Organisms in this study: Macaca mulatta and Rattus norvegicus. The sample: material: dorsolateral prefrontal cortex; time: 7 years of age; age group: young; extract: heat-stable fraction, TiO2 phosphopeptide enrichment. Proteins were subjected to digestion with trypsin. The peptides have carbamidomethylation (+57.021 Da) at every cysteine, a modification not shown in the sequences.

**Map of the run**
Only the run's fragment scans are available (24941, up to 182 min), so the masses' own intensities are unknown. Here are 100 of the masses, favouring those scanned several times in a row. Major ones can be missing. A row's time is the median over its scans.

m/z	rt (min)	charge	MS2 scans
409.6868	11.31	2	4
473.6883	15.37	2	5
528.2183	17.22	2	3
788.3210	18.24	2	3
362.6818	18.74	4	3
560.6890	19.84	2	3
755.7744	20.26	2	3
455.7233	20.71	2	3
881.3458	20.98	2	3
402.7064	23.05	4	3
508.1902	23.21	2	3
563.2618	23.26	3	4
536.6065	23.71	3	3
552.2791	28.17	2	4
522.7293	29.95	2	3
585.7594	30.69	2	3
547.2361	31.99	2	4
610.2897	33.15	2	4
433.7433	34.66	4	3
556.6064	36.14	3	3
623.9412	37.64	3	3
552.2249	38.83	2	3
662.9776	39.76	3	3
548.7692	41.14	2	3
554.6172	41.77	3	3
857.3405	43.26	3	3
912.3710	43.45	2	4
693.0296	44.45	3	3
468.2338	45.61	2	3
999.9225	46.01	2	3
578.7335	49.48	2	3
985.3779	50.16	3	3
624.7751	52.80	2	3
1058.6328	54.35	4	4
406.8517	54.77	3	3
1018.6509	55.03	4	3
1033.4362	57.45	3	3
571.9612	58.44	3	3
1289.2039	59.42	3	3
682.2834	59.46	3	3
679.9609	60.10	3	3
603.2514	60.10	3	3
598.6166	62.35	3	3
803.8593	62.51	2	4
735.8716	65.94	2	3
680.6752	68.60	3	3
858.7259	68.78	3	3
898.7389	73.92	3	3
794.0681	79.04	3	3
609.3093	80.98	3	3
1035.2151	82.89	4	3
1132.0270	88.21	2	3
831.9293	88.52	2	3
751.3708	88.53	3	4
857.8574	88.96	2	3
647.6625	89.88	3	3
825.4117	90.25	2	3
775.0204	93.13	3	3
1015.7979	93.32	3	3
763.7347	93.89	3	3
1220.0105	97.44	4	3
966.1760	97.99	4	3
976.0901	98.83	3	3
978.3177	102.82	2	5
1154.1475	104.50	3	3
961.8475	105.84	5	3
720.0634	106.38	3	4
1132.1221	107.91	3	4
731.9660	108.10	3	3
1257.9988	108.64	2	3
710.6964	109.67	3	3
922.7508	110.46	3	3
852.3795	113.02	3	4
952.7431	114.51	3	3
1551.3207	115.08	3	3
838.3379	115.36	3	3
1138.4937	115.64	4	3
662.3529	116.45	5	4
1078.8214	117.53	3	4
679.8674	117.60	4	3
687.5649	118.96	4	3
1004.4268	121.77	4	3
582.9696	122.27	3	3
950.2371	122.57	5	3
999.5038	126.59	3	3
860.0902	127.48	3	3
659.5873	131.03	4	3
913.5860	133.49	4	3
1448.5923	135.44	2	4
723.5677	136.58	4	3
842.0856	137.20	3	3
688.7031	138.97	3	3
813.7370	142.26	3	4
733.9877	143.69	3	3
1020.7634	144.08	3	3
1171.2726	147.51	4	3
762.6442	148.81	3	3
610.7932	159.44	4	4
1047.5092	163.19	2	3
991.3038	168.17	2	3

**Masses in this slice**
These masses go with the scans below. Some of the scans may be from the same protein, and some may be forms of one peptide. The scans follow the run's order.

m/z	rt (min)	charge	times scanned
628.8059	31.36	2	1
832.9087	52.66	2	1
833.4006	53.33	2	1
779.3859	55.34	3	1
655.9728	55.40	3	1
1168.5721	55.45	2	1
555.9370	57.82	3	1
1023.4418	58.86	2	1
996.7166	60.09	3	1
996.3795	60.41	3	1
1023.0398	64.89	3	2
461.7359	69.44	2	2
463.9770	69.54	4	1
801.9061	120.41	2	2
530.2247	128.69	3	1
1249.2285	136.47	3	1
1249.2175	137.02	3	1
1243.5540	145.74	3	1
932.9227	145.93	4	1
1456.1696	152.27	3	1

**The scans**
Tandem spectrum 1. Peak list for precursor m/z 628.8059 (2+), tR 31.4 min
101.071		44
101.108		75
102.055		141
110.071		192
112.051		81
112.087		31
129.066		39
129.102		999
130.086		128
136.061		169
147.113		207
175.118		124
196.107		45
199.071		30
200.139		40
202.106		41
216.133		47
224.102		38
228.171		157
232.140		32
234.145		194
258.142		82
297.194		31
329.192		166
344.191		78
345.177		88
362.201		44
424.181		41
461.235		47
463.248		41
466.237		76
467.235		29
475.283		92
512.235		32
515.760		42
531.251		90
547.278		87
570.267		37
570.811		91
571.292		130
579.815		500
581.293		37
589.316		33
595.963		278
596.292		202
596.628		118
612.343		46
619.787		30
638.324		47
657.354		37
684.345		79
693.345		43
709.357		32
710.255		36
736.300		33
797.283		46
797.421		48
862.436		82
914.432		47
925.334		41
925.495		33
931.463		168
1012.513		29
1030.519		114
Ranking:
- KVS[+79.9663]YSHIQSK | 95%
Protein: Microtubule-associated protein (MAP4, F7BEU8)
Fragment matches: y1-H2O = 129.102, precursor-H3PO4(2+) = 579.815, y1 = 147.113, y2 = 234.145, H immonium = 110.071, y8-H3PO4 = 931.463, b2 = 228.171, y1-NH3 = 130.086, y9-H3PO4 = 1030.519, y4 = 475.283, y3-NH3 = 345.177, b5-H3PO4 = 547.278, y7 = 862.436, b6-H3PO4 = 684.345, y3-H2O = 344.191, y8-H3PO4(2+) = 466.237, a1 = 101.108, b7-H3PO4 = 797.421, y2-H2O = 216.133, y5 = 612.343, Q immonium = 101.071, y3 = 362.201, y9-H3PO4(2+) = 515.760, b8-H3PO4(2+) = 463.248, b8-H3PO4 = 925.495, b8(2+) = 512.235, b3-H3PO4 = 297.194, b9-H3PO4 = 1012.513

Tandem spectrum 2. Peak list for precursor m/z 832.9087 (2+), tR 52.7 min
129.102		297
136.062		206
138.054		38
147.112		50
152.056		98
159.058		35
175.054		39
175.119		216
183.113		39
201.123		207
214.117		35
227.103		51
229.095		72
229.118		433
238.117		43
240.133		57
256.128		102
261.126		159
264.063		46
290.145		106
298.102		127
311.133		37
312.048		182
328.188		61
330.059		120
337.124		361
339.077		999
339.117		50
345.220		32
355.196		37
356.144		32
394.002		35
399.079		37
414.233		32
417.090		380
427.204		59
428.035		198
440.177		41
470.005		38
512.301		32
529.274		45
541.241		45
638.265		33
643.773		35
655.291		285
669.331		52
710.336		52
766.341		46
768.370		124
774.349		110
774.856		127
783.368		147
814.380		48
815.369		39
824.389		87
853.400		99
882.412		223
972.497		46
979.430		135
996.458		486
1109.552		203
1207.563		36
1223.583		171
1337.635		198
Ranking:
- VEVNNLNNLNNHDR | 99%
Protein: Eukaryotic translation initiation factor 4E-binding protein 2 (EIF4EBP2, F7FDD1)
Fragment matches: y8 = 996.458, b2 = 229.118, y5 = 655.291, y7 = 882.412, y1 = 175.119, a2 = 201.123, y9 = 1109.552, y11 = 1337.635, y10 = 1223.583, y13(2+) = 783.368, y8-NH3 = 979.430, y13-NH3(2+) = 774.856, y6 = 768.370, y2 = 290.145, precursor-NH3(2+) = 824.389, b3 = 328.188, y3 = 427.204, y12-NH3(2+) = 710.336, y11(2+) = 669.331, y4 = 541.241, internal VN = 214.117, y5-NH3 = 638.265

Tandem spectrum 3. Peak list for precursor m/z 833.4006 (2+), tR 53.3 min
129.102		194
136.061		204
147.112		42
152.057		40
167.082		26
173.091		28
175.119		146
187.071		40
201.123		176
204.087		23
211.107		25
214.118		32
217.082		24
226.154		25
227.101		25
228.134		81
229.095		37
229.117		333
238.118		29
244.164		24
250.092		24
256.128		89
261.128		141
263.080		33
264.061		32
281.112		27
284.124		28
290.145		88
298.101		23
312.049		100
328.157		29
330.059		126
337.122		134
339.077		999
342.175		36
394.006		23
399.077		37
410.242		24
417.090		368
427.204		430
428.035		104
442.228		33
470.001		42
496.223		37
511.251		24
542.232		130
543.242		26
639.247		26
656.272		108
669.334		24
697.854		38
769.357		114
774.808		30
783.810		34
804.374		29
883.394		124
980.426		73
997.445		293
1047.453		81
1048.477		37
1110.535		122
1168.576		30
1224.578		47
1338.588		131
Against scan 2, the neutral mass is about 0.98 Da heavier. The peaks in common include scan 2's b2, y1, y2 and y3. Moved by the same mass: that scan's y4 to 542.232, y5 to 656.272, y6 to 769.357, y7 to 883.394, y8 to 997.445.
Ranking:
- VEVNNLNNLNN[+0.9840]HDR | 98%
Protein: Eukaryotic translation initiation factor 4E-binding protein 2 (EIF4EBP2, F7FDD1)
Fragment matches: y3 = 427.204, b2 = 229.117, y8 = 997.445, a2 = 201.123, y1 = 175.119, y11 = 1338.588, y4 = 542.232, y7 = 883.394, y9 = 1110.535, y6 = 769.357, y5 = 656.272, y2 = 290.145, y8-NH3 = 980.426, y10 = 1224.578, internal NNL = 342.175, b4 = 442.228, y5-NH3 = 639.247, b2-H2O = 211.107

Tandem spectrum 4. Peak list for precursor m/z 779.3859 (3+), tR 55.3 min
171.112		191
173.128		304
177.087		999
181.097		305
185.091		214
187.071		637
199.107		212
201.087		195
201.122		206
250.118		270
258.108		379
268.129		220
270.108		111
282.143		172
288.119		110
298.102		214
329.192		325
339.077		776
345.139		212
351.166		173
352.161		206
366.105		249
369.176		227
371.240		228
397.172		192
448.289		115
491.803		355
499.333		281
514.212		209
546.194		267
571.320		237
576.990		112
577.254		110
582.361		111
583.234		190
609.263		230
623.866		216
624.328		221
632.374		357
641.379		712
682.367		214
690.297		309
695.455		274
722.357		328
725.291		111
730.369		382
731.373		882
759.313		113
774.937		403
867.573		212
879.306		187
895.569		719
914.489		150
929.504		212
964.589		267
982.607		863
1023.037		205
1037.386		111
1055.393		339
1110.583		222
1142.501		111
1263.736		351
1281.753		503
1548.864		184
Ranking:
- ITRKPVTVSPTTPTS[+79.9663]PTEGEAS | 85%
- other | 15%
Protein: Dynein light intermediate chain (DYNC1LI1, H9FVA0)
Fragment matches: y2 = 177.087, b9 = 982.607, b8 = 895.569, b12(2+) = 641.379, internal EG = 187.071, b12 = 1281.753, b15-H3PO4(2+) = 774.937, internal GEA = 258.108, b12-H2O(2+) = 632.374, b9(2+) = 491.803, b12-H2O = 1263.736, y10 = 1055.393, y7 = 690.297, internal PT-H2O = 181.097, internal VT-CO = 173.128, b4 = 499.333, b6 = 695.455, b9-H2O = 964.589, internal PTS[+79.9663] = 366.105, b3 = 371.240, internal SP = 185.091, a8 = 867.573, internal PT = 199.107, y4-H2O = 345.139, internal PTEGE = 514.212, internal VT = 201.122, internal EA = 201.087, internal PT-CO = 171.112, b15-H3PO4 = 1548.864, b8(2+) = 448.289, y8-H3PO4 = 759.313, y10-H2O = 1037.386, y3-H2O = 288.119

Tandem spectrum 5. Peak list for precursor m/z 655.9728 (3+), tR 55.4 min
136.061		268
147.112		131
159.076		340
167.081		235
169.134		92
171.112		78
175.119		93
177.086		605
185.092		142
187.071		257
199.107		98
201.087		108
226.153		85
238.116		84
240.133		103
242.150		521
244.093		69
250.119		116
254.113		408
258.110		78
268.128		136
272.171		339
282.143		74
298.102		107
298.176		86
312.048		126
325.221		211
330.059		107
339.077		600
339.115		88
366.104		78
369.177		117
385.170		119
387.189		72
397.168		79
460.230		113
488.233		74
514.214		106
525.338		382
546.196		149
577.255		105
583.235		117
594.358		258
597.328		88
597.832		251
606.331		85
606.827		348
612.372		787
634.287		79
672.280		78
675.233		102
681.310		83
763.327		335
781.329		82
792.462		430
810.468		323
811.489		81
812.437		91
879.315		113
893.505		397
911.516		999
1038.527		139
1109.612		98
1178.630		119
Compared with scan 4, this peptide measures about 370.24 Da lighter. The peaks in common include that scan's y2. Moved by the same mass: scan 4's b6 to 325.221 (b3 here), b8 to 525.338 (b5 here), b9 to 612.372 (b6 here), b12 to 911.516 (b9 here).
Ranking:
- KPVTVSPTTPTS[+79.9663]PTEGEAS | 95%
Protein: Dynein light intermediate chain (DYNC1LI1, H9FVA0)
Fragment matches: b9 = 911.516, b6 = 612.372, y2 = 177.086, b8-H2O = 792.462, b9-H2O = 893.505, b5 = 525.338, y2-H2O = 159.076, b8 = 810.468, b6-H2O = 594.358, internal EG = 187.071, internal SP-H2O = 167.081, b3 = 325.221, internal SP = 185.092, internal PTEG = 385.170, b12-H3PO4 = 1178.630, internal EA = 201.087, internal PTEGE = 514.214, internal PT = 199.107, b11 = 1109.612, b6-NH3(2+) = 298.176, b2 = 226.153, internal PT-CO = 171.112, internal PTS[+79.9663] = 366.104, y7-H2O = 672.280, internal SPTT = 387.189

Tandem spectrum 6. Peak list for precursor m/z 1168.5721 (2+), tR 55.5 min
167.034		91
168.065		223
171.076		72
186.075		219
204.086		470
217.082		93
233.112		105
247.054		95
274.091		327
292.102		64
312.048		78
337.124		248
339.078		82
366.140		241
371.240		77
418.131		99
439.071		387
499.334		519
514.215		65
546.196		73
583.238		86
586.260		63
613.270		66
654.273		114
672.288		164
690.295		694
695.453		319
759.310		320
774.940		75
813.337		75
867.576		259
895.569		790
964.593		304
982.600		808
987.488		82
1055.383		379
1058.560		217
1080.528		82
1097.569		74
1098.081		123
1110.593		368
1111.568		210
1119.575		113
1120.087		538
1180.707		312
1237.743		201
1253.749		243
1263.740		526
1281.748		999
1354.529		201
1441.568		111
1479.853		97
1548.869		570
The same neutral mass as scan 4, in a different charge state and at about the same time. Shared peaks include scan 4's b3, b4, b6, b8, b9, b12, y7 and y10.
Ranking:
- ITRKPVTVSPTTPTS[+79.9663]PTEGEAS | 98%
Protein: Dynein light intermediate chain (DYNC1LI1, H9FVA0)
Fragment matches: b12 = 1281.748, b9 = 982.600, b8 = 895.569, y7 = 690.295, b15-H3PO4 = 1548.869, b12-H2O = 1263.740, b4 = 499.334, y10 = 1055.383, y8-H3PO4 = 759.310, b6 = 695.453, b11 = 1180.707, b9-H2O = 964.593, a8 = 867.576, a12 = 1253.749, y13 = 1354.529, y7-H2O = 672.288, precursor-H3PO4(2+) = 1119.575, y14 = 1441.568, b14 = 1479.853, b18(2+) = 987.488, b20(2+) = 1080.528, b3 = 371.240, b15-H3PO4(2+) = 774.940, internal PTEGE = 514.215

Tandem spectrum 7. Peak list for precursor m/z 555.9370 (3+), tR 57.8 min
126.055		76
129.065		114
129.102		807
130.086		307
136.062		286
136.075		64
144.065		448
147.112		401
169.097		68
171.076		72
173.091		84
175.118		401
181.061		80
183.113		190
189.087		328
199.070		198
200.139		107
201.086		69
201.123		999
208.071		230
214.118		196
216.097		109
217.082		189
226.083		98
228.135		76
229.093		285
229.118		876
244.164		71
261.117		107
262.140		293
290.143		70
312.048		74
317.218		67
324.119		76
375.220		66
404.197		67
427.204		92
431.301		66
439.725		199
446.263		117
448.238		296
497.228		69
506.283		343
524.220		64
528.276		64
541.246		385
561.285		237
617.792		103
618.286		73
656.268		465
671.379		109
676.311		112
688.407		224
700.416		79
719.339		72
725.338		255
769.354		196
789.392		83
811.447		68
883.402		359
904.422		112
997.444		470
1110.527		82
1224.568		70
Same neutral mass as scan 3, at another charge, but 4 min later. A modification may sit on another residue here, which would move the fragments between the two sites. The peaks in common include that scan's y2, y3, y5, y6, y7, y8, y9 and y10.
Ranking:
- VEVNNLNNLN[+0.9840]NHDR | 99%
Protein: Eukaryotic translation initiation factor 4E-binding protein 2 (EIF4EBP2, F7FDD1)
Fragment matches: a2 = 201.123, b2 = 229.118, y8 = 997.444, y5 = 656.268, y1 = 175.118, y4 = 541.246, y7 = 883.402, y6 = 769.354, y3 = 427.204, y9 = 1110.527, y12(2+) = 719.339, y2 = 290.143, y10 = 1224.568, y4-NH3 = 524.220

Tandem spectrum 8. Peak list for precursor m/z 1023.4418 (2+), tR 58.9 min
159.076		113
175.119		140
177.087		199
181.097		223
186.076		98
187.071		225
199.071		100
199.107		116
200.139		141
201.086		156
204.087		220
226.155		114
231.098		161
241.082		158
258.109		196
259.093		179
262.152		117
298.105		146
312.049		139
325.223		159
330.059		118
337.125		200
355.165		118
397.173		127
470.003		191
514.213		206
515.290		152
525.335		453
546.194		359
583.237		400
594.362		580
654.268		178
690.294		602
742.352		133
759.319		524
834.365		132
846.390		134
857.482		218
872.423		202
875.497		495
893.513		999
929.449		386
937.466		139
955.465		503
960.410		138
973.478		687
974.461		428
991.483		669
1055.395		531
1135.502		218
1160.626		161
Against scan 5, the neutral mass is about 79.97 Da heavier. Recurring here: that scan's b2, b3, b5 and y2. Moved by the same mass: scan 5's b9 to 991.483.
Ranking:
- KPVTVS[+79.9663]PTTPTS[+79.9663]PTEGEAS | 85%
- other | 15%
Protein: Dynein light intermediate chain (DYNC1LI1, H9FVA0)
Fragment matches: b9-H3PO4 = 893.513, b9-H2O = 973.478, b9 = 991.483, y7 = 690.294, b6-H3PO4 = 594.362, y10 = 1055.395, y8-H3PO4 = 759.319, b5 = 525.335, internal EG = 187.071, internal PT-H2O = 181.097, internal PTEGE = 514.213, b8-H2O = 872.423, y2 = 177.087, internal GEA = 258.109, internal TE = 231.098, b3 = 325.223, internal EA = 201.086, internal PT = 199.107, b2 = 226.155, y2-H2O = 159.076

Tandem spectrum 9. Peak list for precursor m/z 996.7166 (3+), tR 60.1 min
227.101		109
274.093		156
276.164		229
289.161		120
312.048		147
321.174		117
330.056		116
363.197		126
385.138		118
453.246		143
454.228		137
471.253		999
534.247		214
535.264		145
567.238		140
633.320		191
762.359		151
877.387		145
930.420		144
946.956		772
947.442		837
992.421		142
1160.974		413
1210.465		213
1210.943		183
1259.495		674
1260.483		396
Ranking:
- VEKNPDADS[+79.9663]DFDAKS[+79.9663]SEDDEVEETR isolated at M+1 | 35%
- VEKNPDADSDFDAKS[+79.9663]S[+79.9663]EDDEVEETR isolated at M+1 | 30%
- VEKNPDADS[+79.9663]DFDAKSS[+79.9663]EDDEVEETR isolated at M+1 | 25%
Same sequence; the site is what is uncertain.
Protein: Nuclear speckle splicing regulatory protein 1 (NSRP1, A0A5F7ZR37)
Fragment matches under the best match: b4 = 471.253, y2 = 276.164, y4 = 534.247, y5 = 633.320, y6 = 762.359, y7 = 877.387, b4-H2O = 453.246, y8 = 992.421, b4-NH3 = 454.228

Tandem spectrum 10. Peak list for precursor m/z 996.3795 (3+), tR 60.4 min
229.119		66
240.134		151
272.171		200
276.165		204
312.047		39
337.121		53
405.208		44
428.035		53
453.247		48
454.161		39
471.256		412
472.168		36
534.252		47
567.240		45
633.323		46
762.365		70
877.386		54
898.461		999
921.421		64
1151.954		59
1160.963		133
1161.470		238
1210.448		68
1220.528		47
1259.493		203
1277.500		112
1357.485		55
Ranking:
- VEKNPDADSDFDAKS[+79.9663]S[+79.9663]EDDEVEETR | 35%
- VEKNPDADS[+79.9663]DFDAKSS[+79.9663]EDDEVEETR | 30%
- VEKNPDADS[+79.9663]DFDAKS[+79.9663]SEDDEVEETR | 20%
Same sequence; the site is what is uncertain.
Protein: Nuclear speckle splicing regulatory protein 1 (NSRP1, A0A5F7ZR37)
Fragment matches under the best match: b4 = 471.256, y2 = 276.165, y6 = 762.365, b2 = 229.119, y11-H3PO4 = 1357.485, y7 = 877.386, b4-H2O = 453.247, y4 = 534.252, y5 = 633.323, y3 = 405.208

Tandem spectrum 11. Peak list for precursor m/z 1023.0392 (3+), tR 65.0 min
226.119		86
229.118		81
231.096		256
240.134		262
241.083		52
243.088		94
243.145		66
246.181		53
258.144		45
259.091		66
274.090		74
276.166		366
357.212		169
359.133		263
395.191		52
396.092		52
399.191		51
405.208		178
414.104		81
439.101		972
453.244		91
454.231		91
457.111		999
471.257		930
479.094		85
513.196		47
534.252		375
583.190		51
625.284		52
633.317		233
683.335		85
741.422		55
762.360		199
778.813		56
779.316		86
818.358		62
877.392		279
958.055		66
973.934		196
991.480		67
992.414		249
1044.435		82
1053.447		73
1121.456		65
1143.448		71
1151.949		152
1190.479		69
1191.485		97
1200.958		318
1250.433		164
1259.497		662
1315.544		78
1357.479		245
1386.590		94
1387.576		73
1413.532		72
Ranking:
- VEKNPDADS[+79.9663]DFDAKS[+79.9663]S[+79.9663]EDDEVEETR | 90%
Protein: Nuclear speckle splicing regulatory protein 1 (NSRP1, A0A5F7ZR37)
Fragment matches: b4 = 471.257, y4 = 534.252, y2 = 276.166, y7 = 877.392, internal EK-H2O = 240.134, internal ET = 231.096, y8 = 992.414, y11-H3PO4 = 1357.479, y5 = 633.317, y6 = 762.360, y3 = 405.208, b3 = 357.212, y10-H3PO4+i = 1191.485, b13-H3PO4 = 1386.590, b4-H2O = 453.244, b4-NH3 = 454.231, y13-H3PO4(2+)+i = 779.316, b6 = 683.335, b2 = 229.118, b12-H3PO4 = 1315.544, b10-H3PO4 = 1053.447, y10-H3PO4 = 1190.479, internal KN = 243.145, internal EE = 259.091, y9 = 1121.456, y13-H3PO4(2+) = 778.813, internal EE-H2O = 241.083, internal EK = 258.144

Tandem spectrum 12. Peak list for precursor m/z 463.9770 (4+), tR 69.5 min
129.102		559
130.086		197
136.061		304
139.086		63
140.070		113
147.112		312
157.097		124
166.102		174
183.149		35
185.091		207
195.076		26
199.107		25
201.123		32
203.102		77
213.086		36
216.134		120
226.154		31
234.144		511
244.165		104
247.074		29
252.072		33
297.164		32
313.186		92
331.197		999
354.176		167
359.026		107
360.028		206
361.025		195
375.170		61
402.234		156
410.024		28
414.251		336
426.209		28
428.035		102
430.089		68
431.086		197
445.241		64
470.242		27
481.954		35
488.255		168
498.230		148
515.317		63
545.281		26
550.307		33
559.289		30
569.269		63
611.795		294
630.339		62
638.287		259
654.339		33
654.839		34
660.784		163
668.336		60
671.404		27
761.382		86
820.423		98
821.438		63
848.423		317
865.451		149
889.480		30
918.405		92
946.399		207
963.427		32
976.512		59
Ranking:
- ETERAS[+79.9663]PIKMDLAPSK | 85%
- ET[+79.9663]ERASPIKMDLAPSK | 10%
Same sequence; the site is what is uncertain.
Protein: Microtubule-associated protein (MAP4, F7BEU8)
Fragment matches under the best match: y3 = 331.197, y1-H2O = 129.102, y2 = 234.144, y1 = 147.112, b8-H2O = 946.399, internal PS = 185.091, y1-NH3 = 130.086, y3(2+) = 166.102, internal IKMD = 488.255, b11-H2O(2+) = 660.784, y4 = 402.234, b4-H2O = 498.230, y3-H2O(2+) = 157.097, y2-H2O = 216.134, y3-H2O = 313.186, y7 = 761.382, a2 = 203.102, y8(2+) = 445.241, y5 = 515.317, b5-H2O = 569.269, y6 = 630.339, internal KMD = 375.170, b2-H2O = 213.086, y10(2+) = 550.307, y8(3+) = 297.164, y8 = 889.480, internal MD = 247.074

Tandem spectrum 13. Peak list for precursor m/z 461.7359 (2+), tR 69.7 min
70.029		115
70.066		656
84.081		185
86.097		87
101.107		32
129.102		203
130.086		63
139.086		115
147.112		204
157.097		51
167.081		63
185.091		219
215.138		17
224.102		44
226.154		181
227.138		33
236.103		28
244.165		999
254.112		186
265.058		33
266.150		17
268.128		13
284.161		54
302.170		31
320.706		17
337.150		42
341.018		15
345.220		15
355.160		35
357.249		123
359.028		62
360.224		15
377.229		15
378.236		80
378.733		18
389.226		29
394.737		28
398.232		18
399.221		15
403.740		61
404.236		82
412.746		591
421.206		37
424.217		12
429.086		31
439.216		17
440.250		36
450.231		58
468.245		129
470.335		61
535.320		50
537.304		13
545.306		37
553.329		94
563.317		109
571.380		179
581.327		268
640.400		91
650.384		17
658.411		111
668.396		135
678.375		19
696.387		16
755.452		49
Ranking:
- S[+79.9663]PSTLLPK | 99%
Protein: Microtubule-associated protein (MAP4, F7BEU8)
Fragment matches: y2 = 244.165, P immonium = 70.066, precursor-H3PO4(2+) = 412.746, b6-H3PO4 = 581.327, internal PS = 185.091, y1 = 147.112, y1-H2O = 129.102, b3-H3PO4 = 254.112, K-NH3 immonium = 84.081, y2-H2O = 226.154, y5 = 571.380, b5-H3PO4 = 468.245, y3 = 357.249, y6 = 658.411, y6-H2O = 640.400, L/I immonium = 86.097, y7(2+) = 378.236, b2-H3PO4 = 167.081, y1-NH3 = 130.086, y4 = 470.335, internal STL-H2O = 284.161, internal PS-CO = 157.097, b4-H3PO4 = 355.160, y2-NH3 = 227.138, b2 = 265.058, K immonium = 101.107, internal STL = 302.170, b7-H3PO4 = 678.375, internal TL = 215.138, y6-H2O(2+) = 320.706, internal PSTL = 399.221

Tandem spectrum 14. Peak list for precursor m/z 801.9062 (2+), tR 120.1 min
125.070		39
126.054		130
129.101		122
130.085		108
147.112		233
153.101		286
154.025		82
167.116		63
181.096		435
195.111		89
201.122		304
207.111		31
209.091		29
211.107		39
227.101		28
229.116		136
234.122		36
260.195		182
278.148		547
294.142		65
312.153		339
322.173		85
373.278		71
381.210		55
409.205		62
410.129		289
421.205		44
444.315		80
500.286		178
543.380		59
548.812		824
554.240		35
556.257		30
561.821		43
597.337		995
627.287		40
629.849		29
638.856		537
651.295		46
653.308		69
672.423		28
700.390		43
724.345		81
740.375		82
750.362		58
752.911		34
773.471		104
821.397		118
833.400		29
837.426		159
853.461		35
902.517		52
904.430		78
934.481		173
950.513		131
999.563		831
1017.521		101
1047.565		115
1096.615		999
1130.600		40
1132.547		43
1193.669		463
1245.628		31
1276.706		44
Ranking:
- DLT[+79.9663]PPPETEVALIK | 99%
Protein: Microtubule-associated protein (MAP4, F7BEU8)
Fragment matches: y10 = 1096.615, y11(2+) = 597.337, y9 = 999.563, y10(2+) = 548.812, y12-H3PO4(2+) = 638.856, y11 = 1193.669, b3-H3PO4 = 312.153, a2 = 201.122, b3 = 410.129, y1 = 147.112, y2 = 260.195, y9(2+) = 500.286, b2 = 229.116, y1-H2O = 129.101, y1-NH3 = 130.085, y7 = 773.471, internal PP = 195.111, y4 = 444.315, y3 = 373.278, internal PPETEV = 653.308, internal PP-CO = 167.116, b4-H3PO4 = 409.205, y5 = 543.380, y8 = 902.517, internal PPPETE = 651.295, internal PPPE = 421.205, y12-H3PO4 = 1276.706, b11-H3PO4 = 1132.547, b2-H2O = 211.107, internal PPETE = 554.240, precursor-H3PO4(2+) = 752.911, b12-H3PO4 = 1245.628, internal PETEV = 556.257, b8-H3PO4 = 833.400, internal PE-H2O = 209.091, internal PE = 227.101, y6 = 672.423

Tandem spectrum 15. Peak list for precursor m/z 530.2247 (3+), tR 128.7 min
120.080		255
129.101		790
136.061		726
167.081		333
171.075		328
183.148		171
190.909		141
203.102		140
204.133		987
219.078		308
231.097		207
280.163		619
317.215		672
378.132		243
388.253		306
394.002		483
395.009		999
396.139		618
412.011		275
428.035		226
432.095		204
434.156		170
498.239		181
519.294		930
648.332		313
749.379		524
Ranking:
- DMS[+79.9663]PLSETEMALGK | 80%
- DMSPLS[+79.9663]ETEMALGK | 10%
Same sequence; the site is what is uncertain.
Protein: Microtubule-associated protein (MAP4, F7BEU8)
Fragment matches under the best match: y2 = 204.133, y5 = 519.294, y1-H2O = 129.101, y3 = 317.215, y7 = 749.379, y6 = 648.332, a2 = 219.078, y4 = 388.253

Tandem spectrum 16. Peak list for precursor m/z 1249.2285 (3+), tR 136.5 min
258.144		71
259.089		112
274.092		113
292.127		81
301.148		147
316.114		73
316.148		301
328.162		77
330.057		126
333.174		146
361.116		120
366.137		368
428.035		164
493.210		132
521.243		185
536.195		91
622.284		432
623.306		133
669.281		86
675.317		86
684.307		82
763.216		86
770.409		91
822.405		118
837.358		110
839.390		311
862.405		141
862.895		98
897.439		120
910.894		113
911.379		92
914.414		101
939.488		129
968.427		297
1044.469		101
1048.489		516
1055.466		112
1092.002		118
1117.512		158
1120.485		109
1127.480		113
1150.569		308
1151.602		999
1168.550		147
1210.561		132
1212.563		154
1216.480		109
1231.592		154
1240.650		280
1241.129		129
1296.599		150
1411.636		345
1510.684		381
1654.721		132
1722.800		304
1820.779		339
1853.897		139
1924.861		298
Ranking:
- GISEDSHLESLQDVGQSAAPTFM[+15.9949]IS[+79.9663]PETVTGMGEK isolated at M+1 | 90%
Protein: Microtubule-associated protein (MAP4, F7BEU8)
Fragment matches: y10 = 1048.489, y6 = 622.284, b14 = 1510.684, b13 = 1411.636, y16 = 1820.779, b8 = 839.390, y16-H3PO4 = 1722.800, y3-NH3 = 316.148, b19 = 1924.861, b9 = 968.427, y5 = 521.243, y11-H3PO4 = 1117.512, b12 = 1296.599, b11 = 1168.550, y3 = 333.174, internal PTFM[+15.9949] = 493.210, y17-H3PO4(2+) = 897.439, y8 = 822.405, y16(2+) = 910.894, b10 = 1055.466, b3 = 258.144

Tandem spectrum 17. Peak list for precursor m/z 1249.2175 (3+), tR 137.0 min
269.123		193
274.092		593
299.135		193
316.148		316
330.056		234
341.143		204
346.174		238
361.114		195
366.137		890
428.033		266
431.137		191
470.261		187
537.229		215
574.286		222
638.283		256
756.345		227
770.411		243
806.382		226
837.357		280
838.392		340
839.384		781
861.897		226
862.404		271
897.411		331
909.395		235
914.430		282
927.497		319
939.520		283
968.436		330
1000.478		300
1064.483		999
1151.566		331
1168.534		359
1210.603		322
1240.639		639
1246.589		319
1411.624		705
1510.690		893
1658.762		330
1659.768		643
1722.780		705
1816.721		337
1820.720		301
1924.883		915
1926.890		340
Ranking:
- GISEDSHLESLQDVGQSAAPTFMIS[+79.9663]PETVTGM[+15.9949]GEK isolated at M+1 | 90%
Protein: Microtubule-associated protein (MAP4, F7BEU8)
Fragment matches: y10 = 1064.483, b19 = 1924.883, b14 = 1510.690, b8 = 839.384, y16-H3PO4 = 1722.780, b13 = 1411.624, b11 = 1168.534, y8 = 838.392, y17-H3PO4(2+) = 897.411, b9 = 968.436, y12-H3PO4 = 1246.589, y3-NH3 = 316.148, y16-H3PO4(2+)+i = 862.404, y6 = 638.283, internal PTF = 346.174, y16-H3PO4(2+) = 861.897, y5 = 537.229, y5(2+) = 269.123

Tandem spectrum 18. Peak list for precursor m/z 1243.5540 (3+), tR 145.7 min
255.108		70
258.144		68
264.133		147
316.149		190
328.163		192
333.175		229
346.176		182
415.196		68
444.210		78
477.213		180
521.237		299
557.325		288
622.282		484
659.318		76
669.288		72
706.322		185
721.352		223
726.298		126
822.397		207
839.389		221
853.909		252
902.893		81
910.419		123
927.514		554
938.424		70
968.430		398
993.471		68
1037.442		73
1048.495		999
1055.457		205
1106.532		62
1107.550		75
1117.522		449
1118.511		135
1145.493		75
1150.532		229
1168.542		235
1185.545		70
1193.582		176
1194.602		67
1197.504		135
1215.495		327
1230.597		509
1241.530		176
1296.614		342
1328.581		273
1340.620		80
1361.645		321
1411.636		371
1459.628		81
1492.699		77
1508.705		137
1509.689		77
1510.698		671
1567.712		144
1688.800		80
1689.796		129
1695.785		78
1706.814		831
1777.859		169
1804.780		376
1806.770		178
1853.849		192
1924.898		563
Ranking:
- GISEDSHLESLQDVGQSAAPTFMIS[+79.9663]PETVTGMGEK | 90%
Protein: Microtubule-associated protein (MAP4, F7BEU8)
Fragment matches: y10 = 1048.495, y16-H3PO4 = 1706.814, b14 = 1510.698, b19 = 1924.898, y12-H3PO4 = 1230.597, y6 = 622.282, y11-H3PO4 = 1117.522, b9 = 968.430, y16 = 1804.780, b13 = 1411.636, b12 = 1296.614, y11 = 1215.495, y13-H3PO4 = 1361.645, y5 = 521.237, y12 = 1328.581, y16-H3PO4(2+) = 853.909, b11 = 1168.542, y3 = 333.175, b11-H2O = 1150.532, y7 = 721.352, b8 = 839.389, y8 = 822.397, b10 = 1055.457, b18 = 1853.849, internal PTF-H2O = 328.163, y3-NH3 = 316.149, b13(2+) = 706.322, internal PTF = 346.176, internal PTFM = 477.213, y17-H3PO4 = 1777.859, b15 = 1567.712, y14-H3PO4 = 1508.705, y11-H2O = 1197.504, b7 = 726.298, y16(2+) = 902.893, y13 = 1459.628, b26-H3PO4(2+) = 1340.620, b16 = 1695.785, internal SLQD = 444.210, b14-H2O = 1492.699, b10-H2O = 1037.442, y17(2+) = 938.424, b3 = 258.144

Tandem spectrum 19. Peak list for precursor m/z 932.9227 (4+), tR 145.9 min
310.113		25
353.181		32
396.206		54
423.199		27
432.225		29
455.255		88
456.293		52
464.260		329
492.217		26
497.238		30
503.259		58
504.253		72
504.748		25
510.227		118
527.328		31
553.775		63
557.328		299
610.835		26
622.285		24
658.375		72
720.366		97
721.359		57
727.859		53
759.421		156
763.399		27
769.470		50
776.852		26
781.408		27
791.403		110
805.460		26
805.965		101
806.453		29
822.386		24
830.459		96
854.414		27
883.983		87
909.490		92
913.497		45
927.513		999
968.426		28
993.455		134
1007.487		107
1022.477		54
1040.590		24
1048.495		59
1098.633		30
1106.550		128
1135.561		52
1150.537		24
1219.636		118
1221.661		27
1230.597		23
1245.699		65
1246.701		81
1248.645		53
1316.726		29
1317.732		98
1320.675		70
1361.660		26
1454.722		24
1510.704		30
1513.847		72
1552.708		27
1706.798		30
The same neutral mass as scan 18, in a different charge state and at about the same time. The peaks in common include scan 18's b9, b14, y6, y7, y8 and y10.
Ranking:
- GISEDSHLESLQDVGQSAAPTFMIS[+79.9663]PETVTGMGEK | 85%
- other | 15%
Protein: Microtubule-associated protein (MAP4, F7BEU8)
Fragment matches: y10 = 1048.495, y7 = 721.359, b14 = 1510.704, y16-H3PO4 = 1706.798, b9 = 968.426, y13-H3PO4 = 1361.660, y6 = 622.285, y8 = 822.386, b11-H2O = 1150.537, y12-H3PO4 = 1230.597

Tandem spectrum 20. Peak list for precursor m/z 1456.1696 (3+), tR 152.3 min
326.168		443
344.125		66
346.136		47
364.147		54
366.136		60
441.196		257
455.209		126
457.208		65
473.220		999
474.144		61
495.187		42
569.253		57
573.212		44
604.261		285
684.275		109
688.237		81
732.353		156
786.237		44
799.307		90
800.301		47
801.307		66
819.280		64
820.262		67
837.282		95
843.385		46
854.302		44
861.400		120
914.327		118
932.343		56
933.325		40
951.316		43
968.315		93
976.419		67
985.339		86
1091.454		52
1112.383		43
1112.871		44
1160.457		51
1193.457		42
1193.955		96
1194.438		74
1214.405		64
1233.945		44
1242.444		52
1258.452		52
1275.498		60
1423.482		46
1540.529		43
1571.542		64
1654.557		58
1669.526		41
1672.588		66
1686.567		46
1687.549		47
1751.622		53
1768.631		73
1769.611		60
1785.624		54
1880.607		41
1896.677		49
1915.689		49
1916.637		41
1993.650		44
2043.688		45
Ranking:
- MGYMMDHM[+15.9949]GGDEDADLPEVDGADDDS[+79.9663]QDS[+79.9663]DDEKMPDLE | 30%
- MGYMM[+15.9949]DHMGGDEDADLPEVDGADDDS[+79.9663]QDS[+79.9663]DDEKMPDLE | 25%
- MGYM[+15.9949]MDHMGGDEDADLPEVDGADDDS[+79.9663]QDS[+79.9663]DDEKMPDLE | 25%
- M[+15.9949]GYMMDHMGGDEDADLPEVDGADDDS[+79.9663]QDS[+79.9663]DDEKMPDLE | 5%
Same sequence; the site is what is uncertain.
Protein: RCG63292 (rCG_63292, A6IPT7, Rattus norvegicus)
Fragment matches under the best match: y4 = 473.220, internal DLP = 326.168, y5 = 604.261, internal PEVD = 441.196, y6 = 732.353, y4-H2O = 455.209, y7 = 861.400, y8 = 976.419, internal MPD = 344.125, internal MPDL = 457.208, y28-H3PO4(2+) = 1571.542, y11-H3PO4 = 1275.498, internal PEVDGA = 569.253, b16 = 1785.624, y9 = 1091.454, y22-H3PO4(2+) = 1242.444, y10 = 1258.452, y10-H3PO4 = 1160.457, b30-NH3(2+) = 1687.549, precursor-H3PO4(3+) = 1423.482, y7-H2O = 843.385, y18-H3PO4 = 2043.688, y15-H2O = 1880.607

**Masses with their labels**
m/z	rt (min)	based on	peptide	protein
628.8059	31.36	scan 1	KVS[+79.9663]YSHIQSK	MAP4
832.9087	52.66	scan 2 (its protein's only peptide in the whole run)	VEVNNLNNLNNHDR	EIF4EBP2 (rests on one peptide)
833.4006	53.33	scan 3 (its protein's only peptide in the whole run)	VEVNNLNNLNN[+0.9840]HDR	EIF4EBP2 (rests on one peptide)
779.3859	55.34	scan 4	ITRKPVTVSPTTPTS[+79.9663]PTEGEAS	DYNC1LI1
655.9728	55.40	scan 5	KPVTVSPTTPTS[+79.9663]PTEGEAS	DYNC1LI1
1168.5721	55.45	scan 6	ITRKPVTVSPTTPTS[+79.9663]PTEGEAS	DYNC1LI1
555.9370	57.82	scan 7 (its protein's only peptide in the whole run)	VEVNNLNNLN[+0.9840]NHDR	EIF4EBP2 (rests on one peptide)
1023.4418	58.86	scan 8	KPVTVS[+79.9663]PTTPTS[+79.9663]PTEGEAS	DYNC1LI1
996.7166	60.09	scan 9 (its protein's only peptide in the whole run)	VEKNPDADS[+79.9663]DFDAKS[+79.9663]SEDDEVEETR isolated at M+1 (site uncertain)	NSRP1 (rests on one peptide)
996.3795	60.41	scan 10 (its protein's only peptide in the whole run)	VEKNPDADSDFDAKS[+79.9663]S[+79.9663]EDDEVEETR (site uncertain)	NSRP1 (rests on one peptide)
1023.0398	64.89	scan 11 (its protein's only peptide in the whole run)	VEKNPDADS[+79.9663]DFDAKS[+79.9663]S[+79.9663]EDDEVEETR	NSRP1 (rests on one peptide)
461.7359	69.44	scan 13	S[+79.9663]PSTLLPK	MAP4
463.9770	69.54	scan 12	ETERAS[+79.9663]PIKMDLAPSK (site uncertain)	MAP4
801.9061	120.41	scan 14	DLT[+79.9663]PPPETEVALIK	MAP4
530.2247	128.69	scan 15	DMS[+79.9663]PLSETEMALGK (site uncertain)	MAP4
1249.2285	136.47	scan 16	GISEDSHLESLQDVGQSAAPTFM[+15.9949]IS[+79.9663]PETVTGMGEK isolated at M+1	MAP4
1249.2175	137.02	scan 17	GISEDSHLESLQDVGQSAAPTFMIS[+79.9663]PETVTGM[+15.9949]GEK isolated at M+1	MAP4
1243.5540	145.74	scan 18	GISEDSHLESLQDVGQSAAPTFMIS[+79.9663]PETVTGMGEK	MAP4
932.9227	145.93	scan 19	GISEDSHLESLQDVGQSAAPTFMIS[+79.9663]PETVTGMGEK	MAP4
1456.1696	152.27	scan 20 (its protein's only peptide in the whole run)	MGYMMDHM[+15.9949]GGDEDADLPEVDGADDDS[+79.9663]QDS[+79.9663]DDEKMPDLE (site uncertain)	RCG63292 (A6IPT7) (rests on one peptide)

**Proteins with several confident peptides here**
- Scans 1, 12, 13, 14, 15, 16, 17, 18 and 19: 6 peptides of Microtubule-associated protein (MAP4, F7BEU8). These scans cover residues 362-377, 488-515, 583-617, 1953-1960 and 2126-2135 of its 2279 residues.
- Scans 4, 5, 6 and 8: 2 peptides of Dynein light intermediate chain (DYNC1LI1, H9FVA0). These scans cover residues 502-523 of its 523 residues.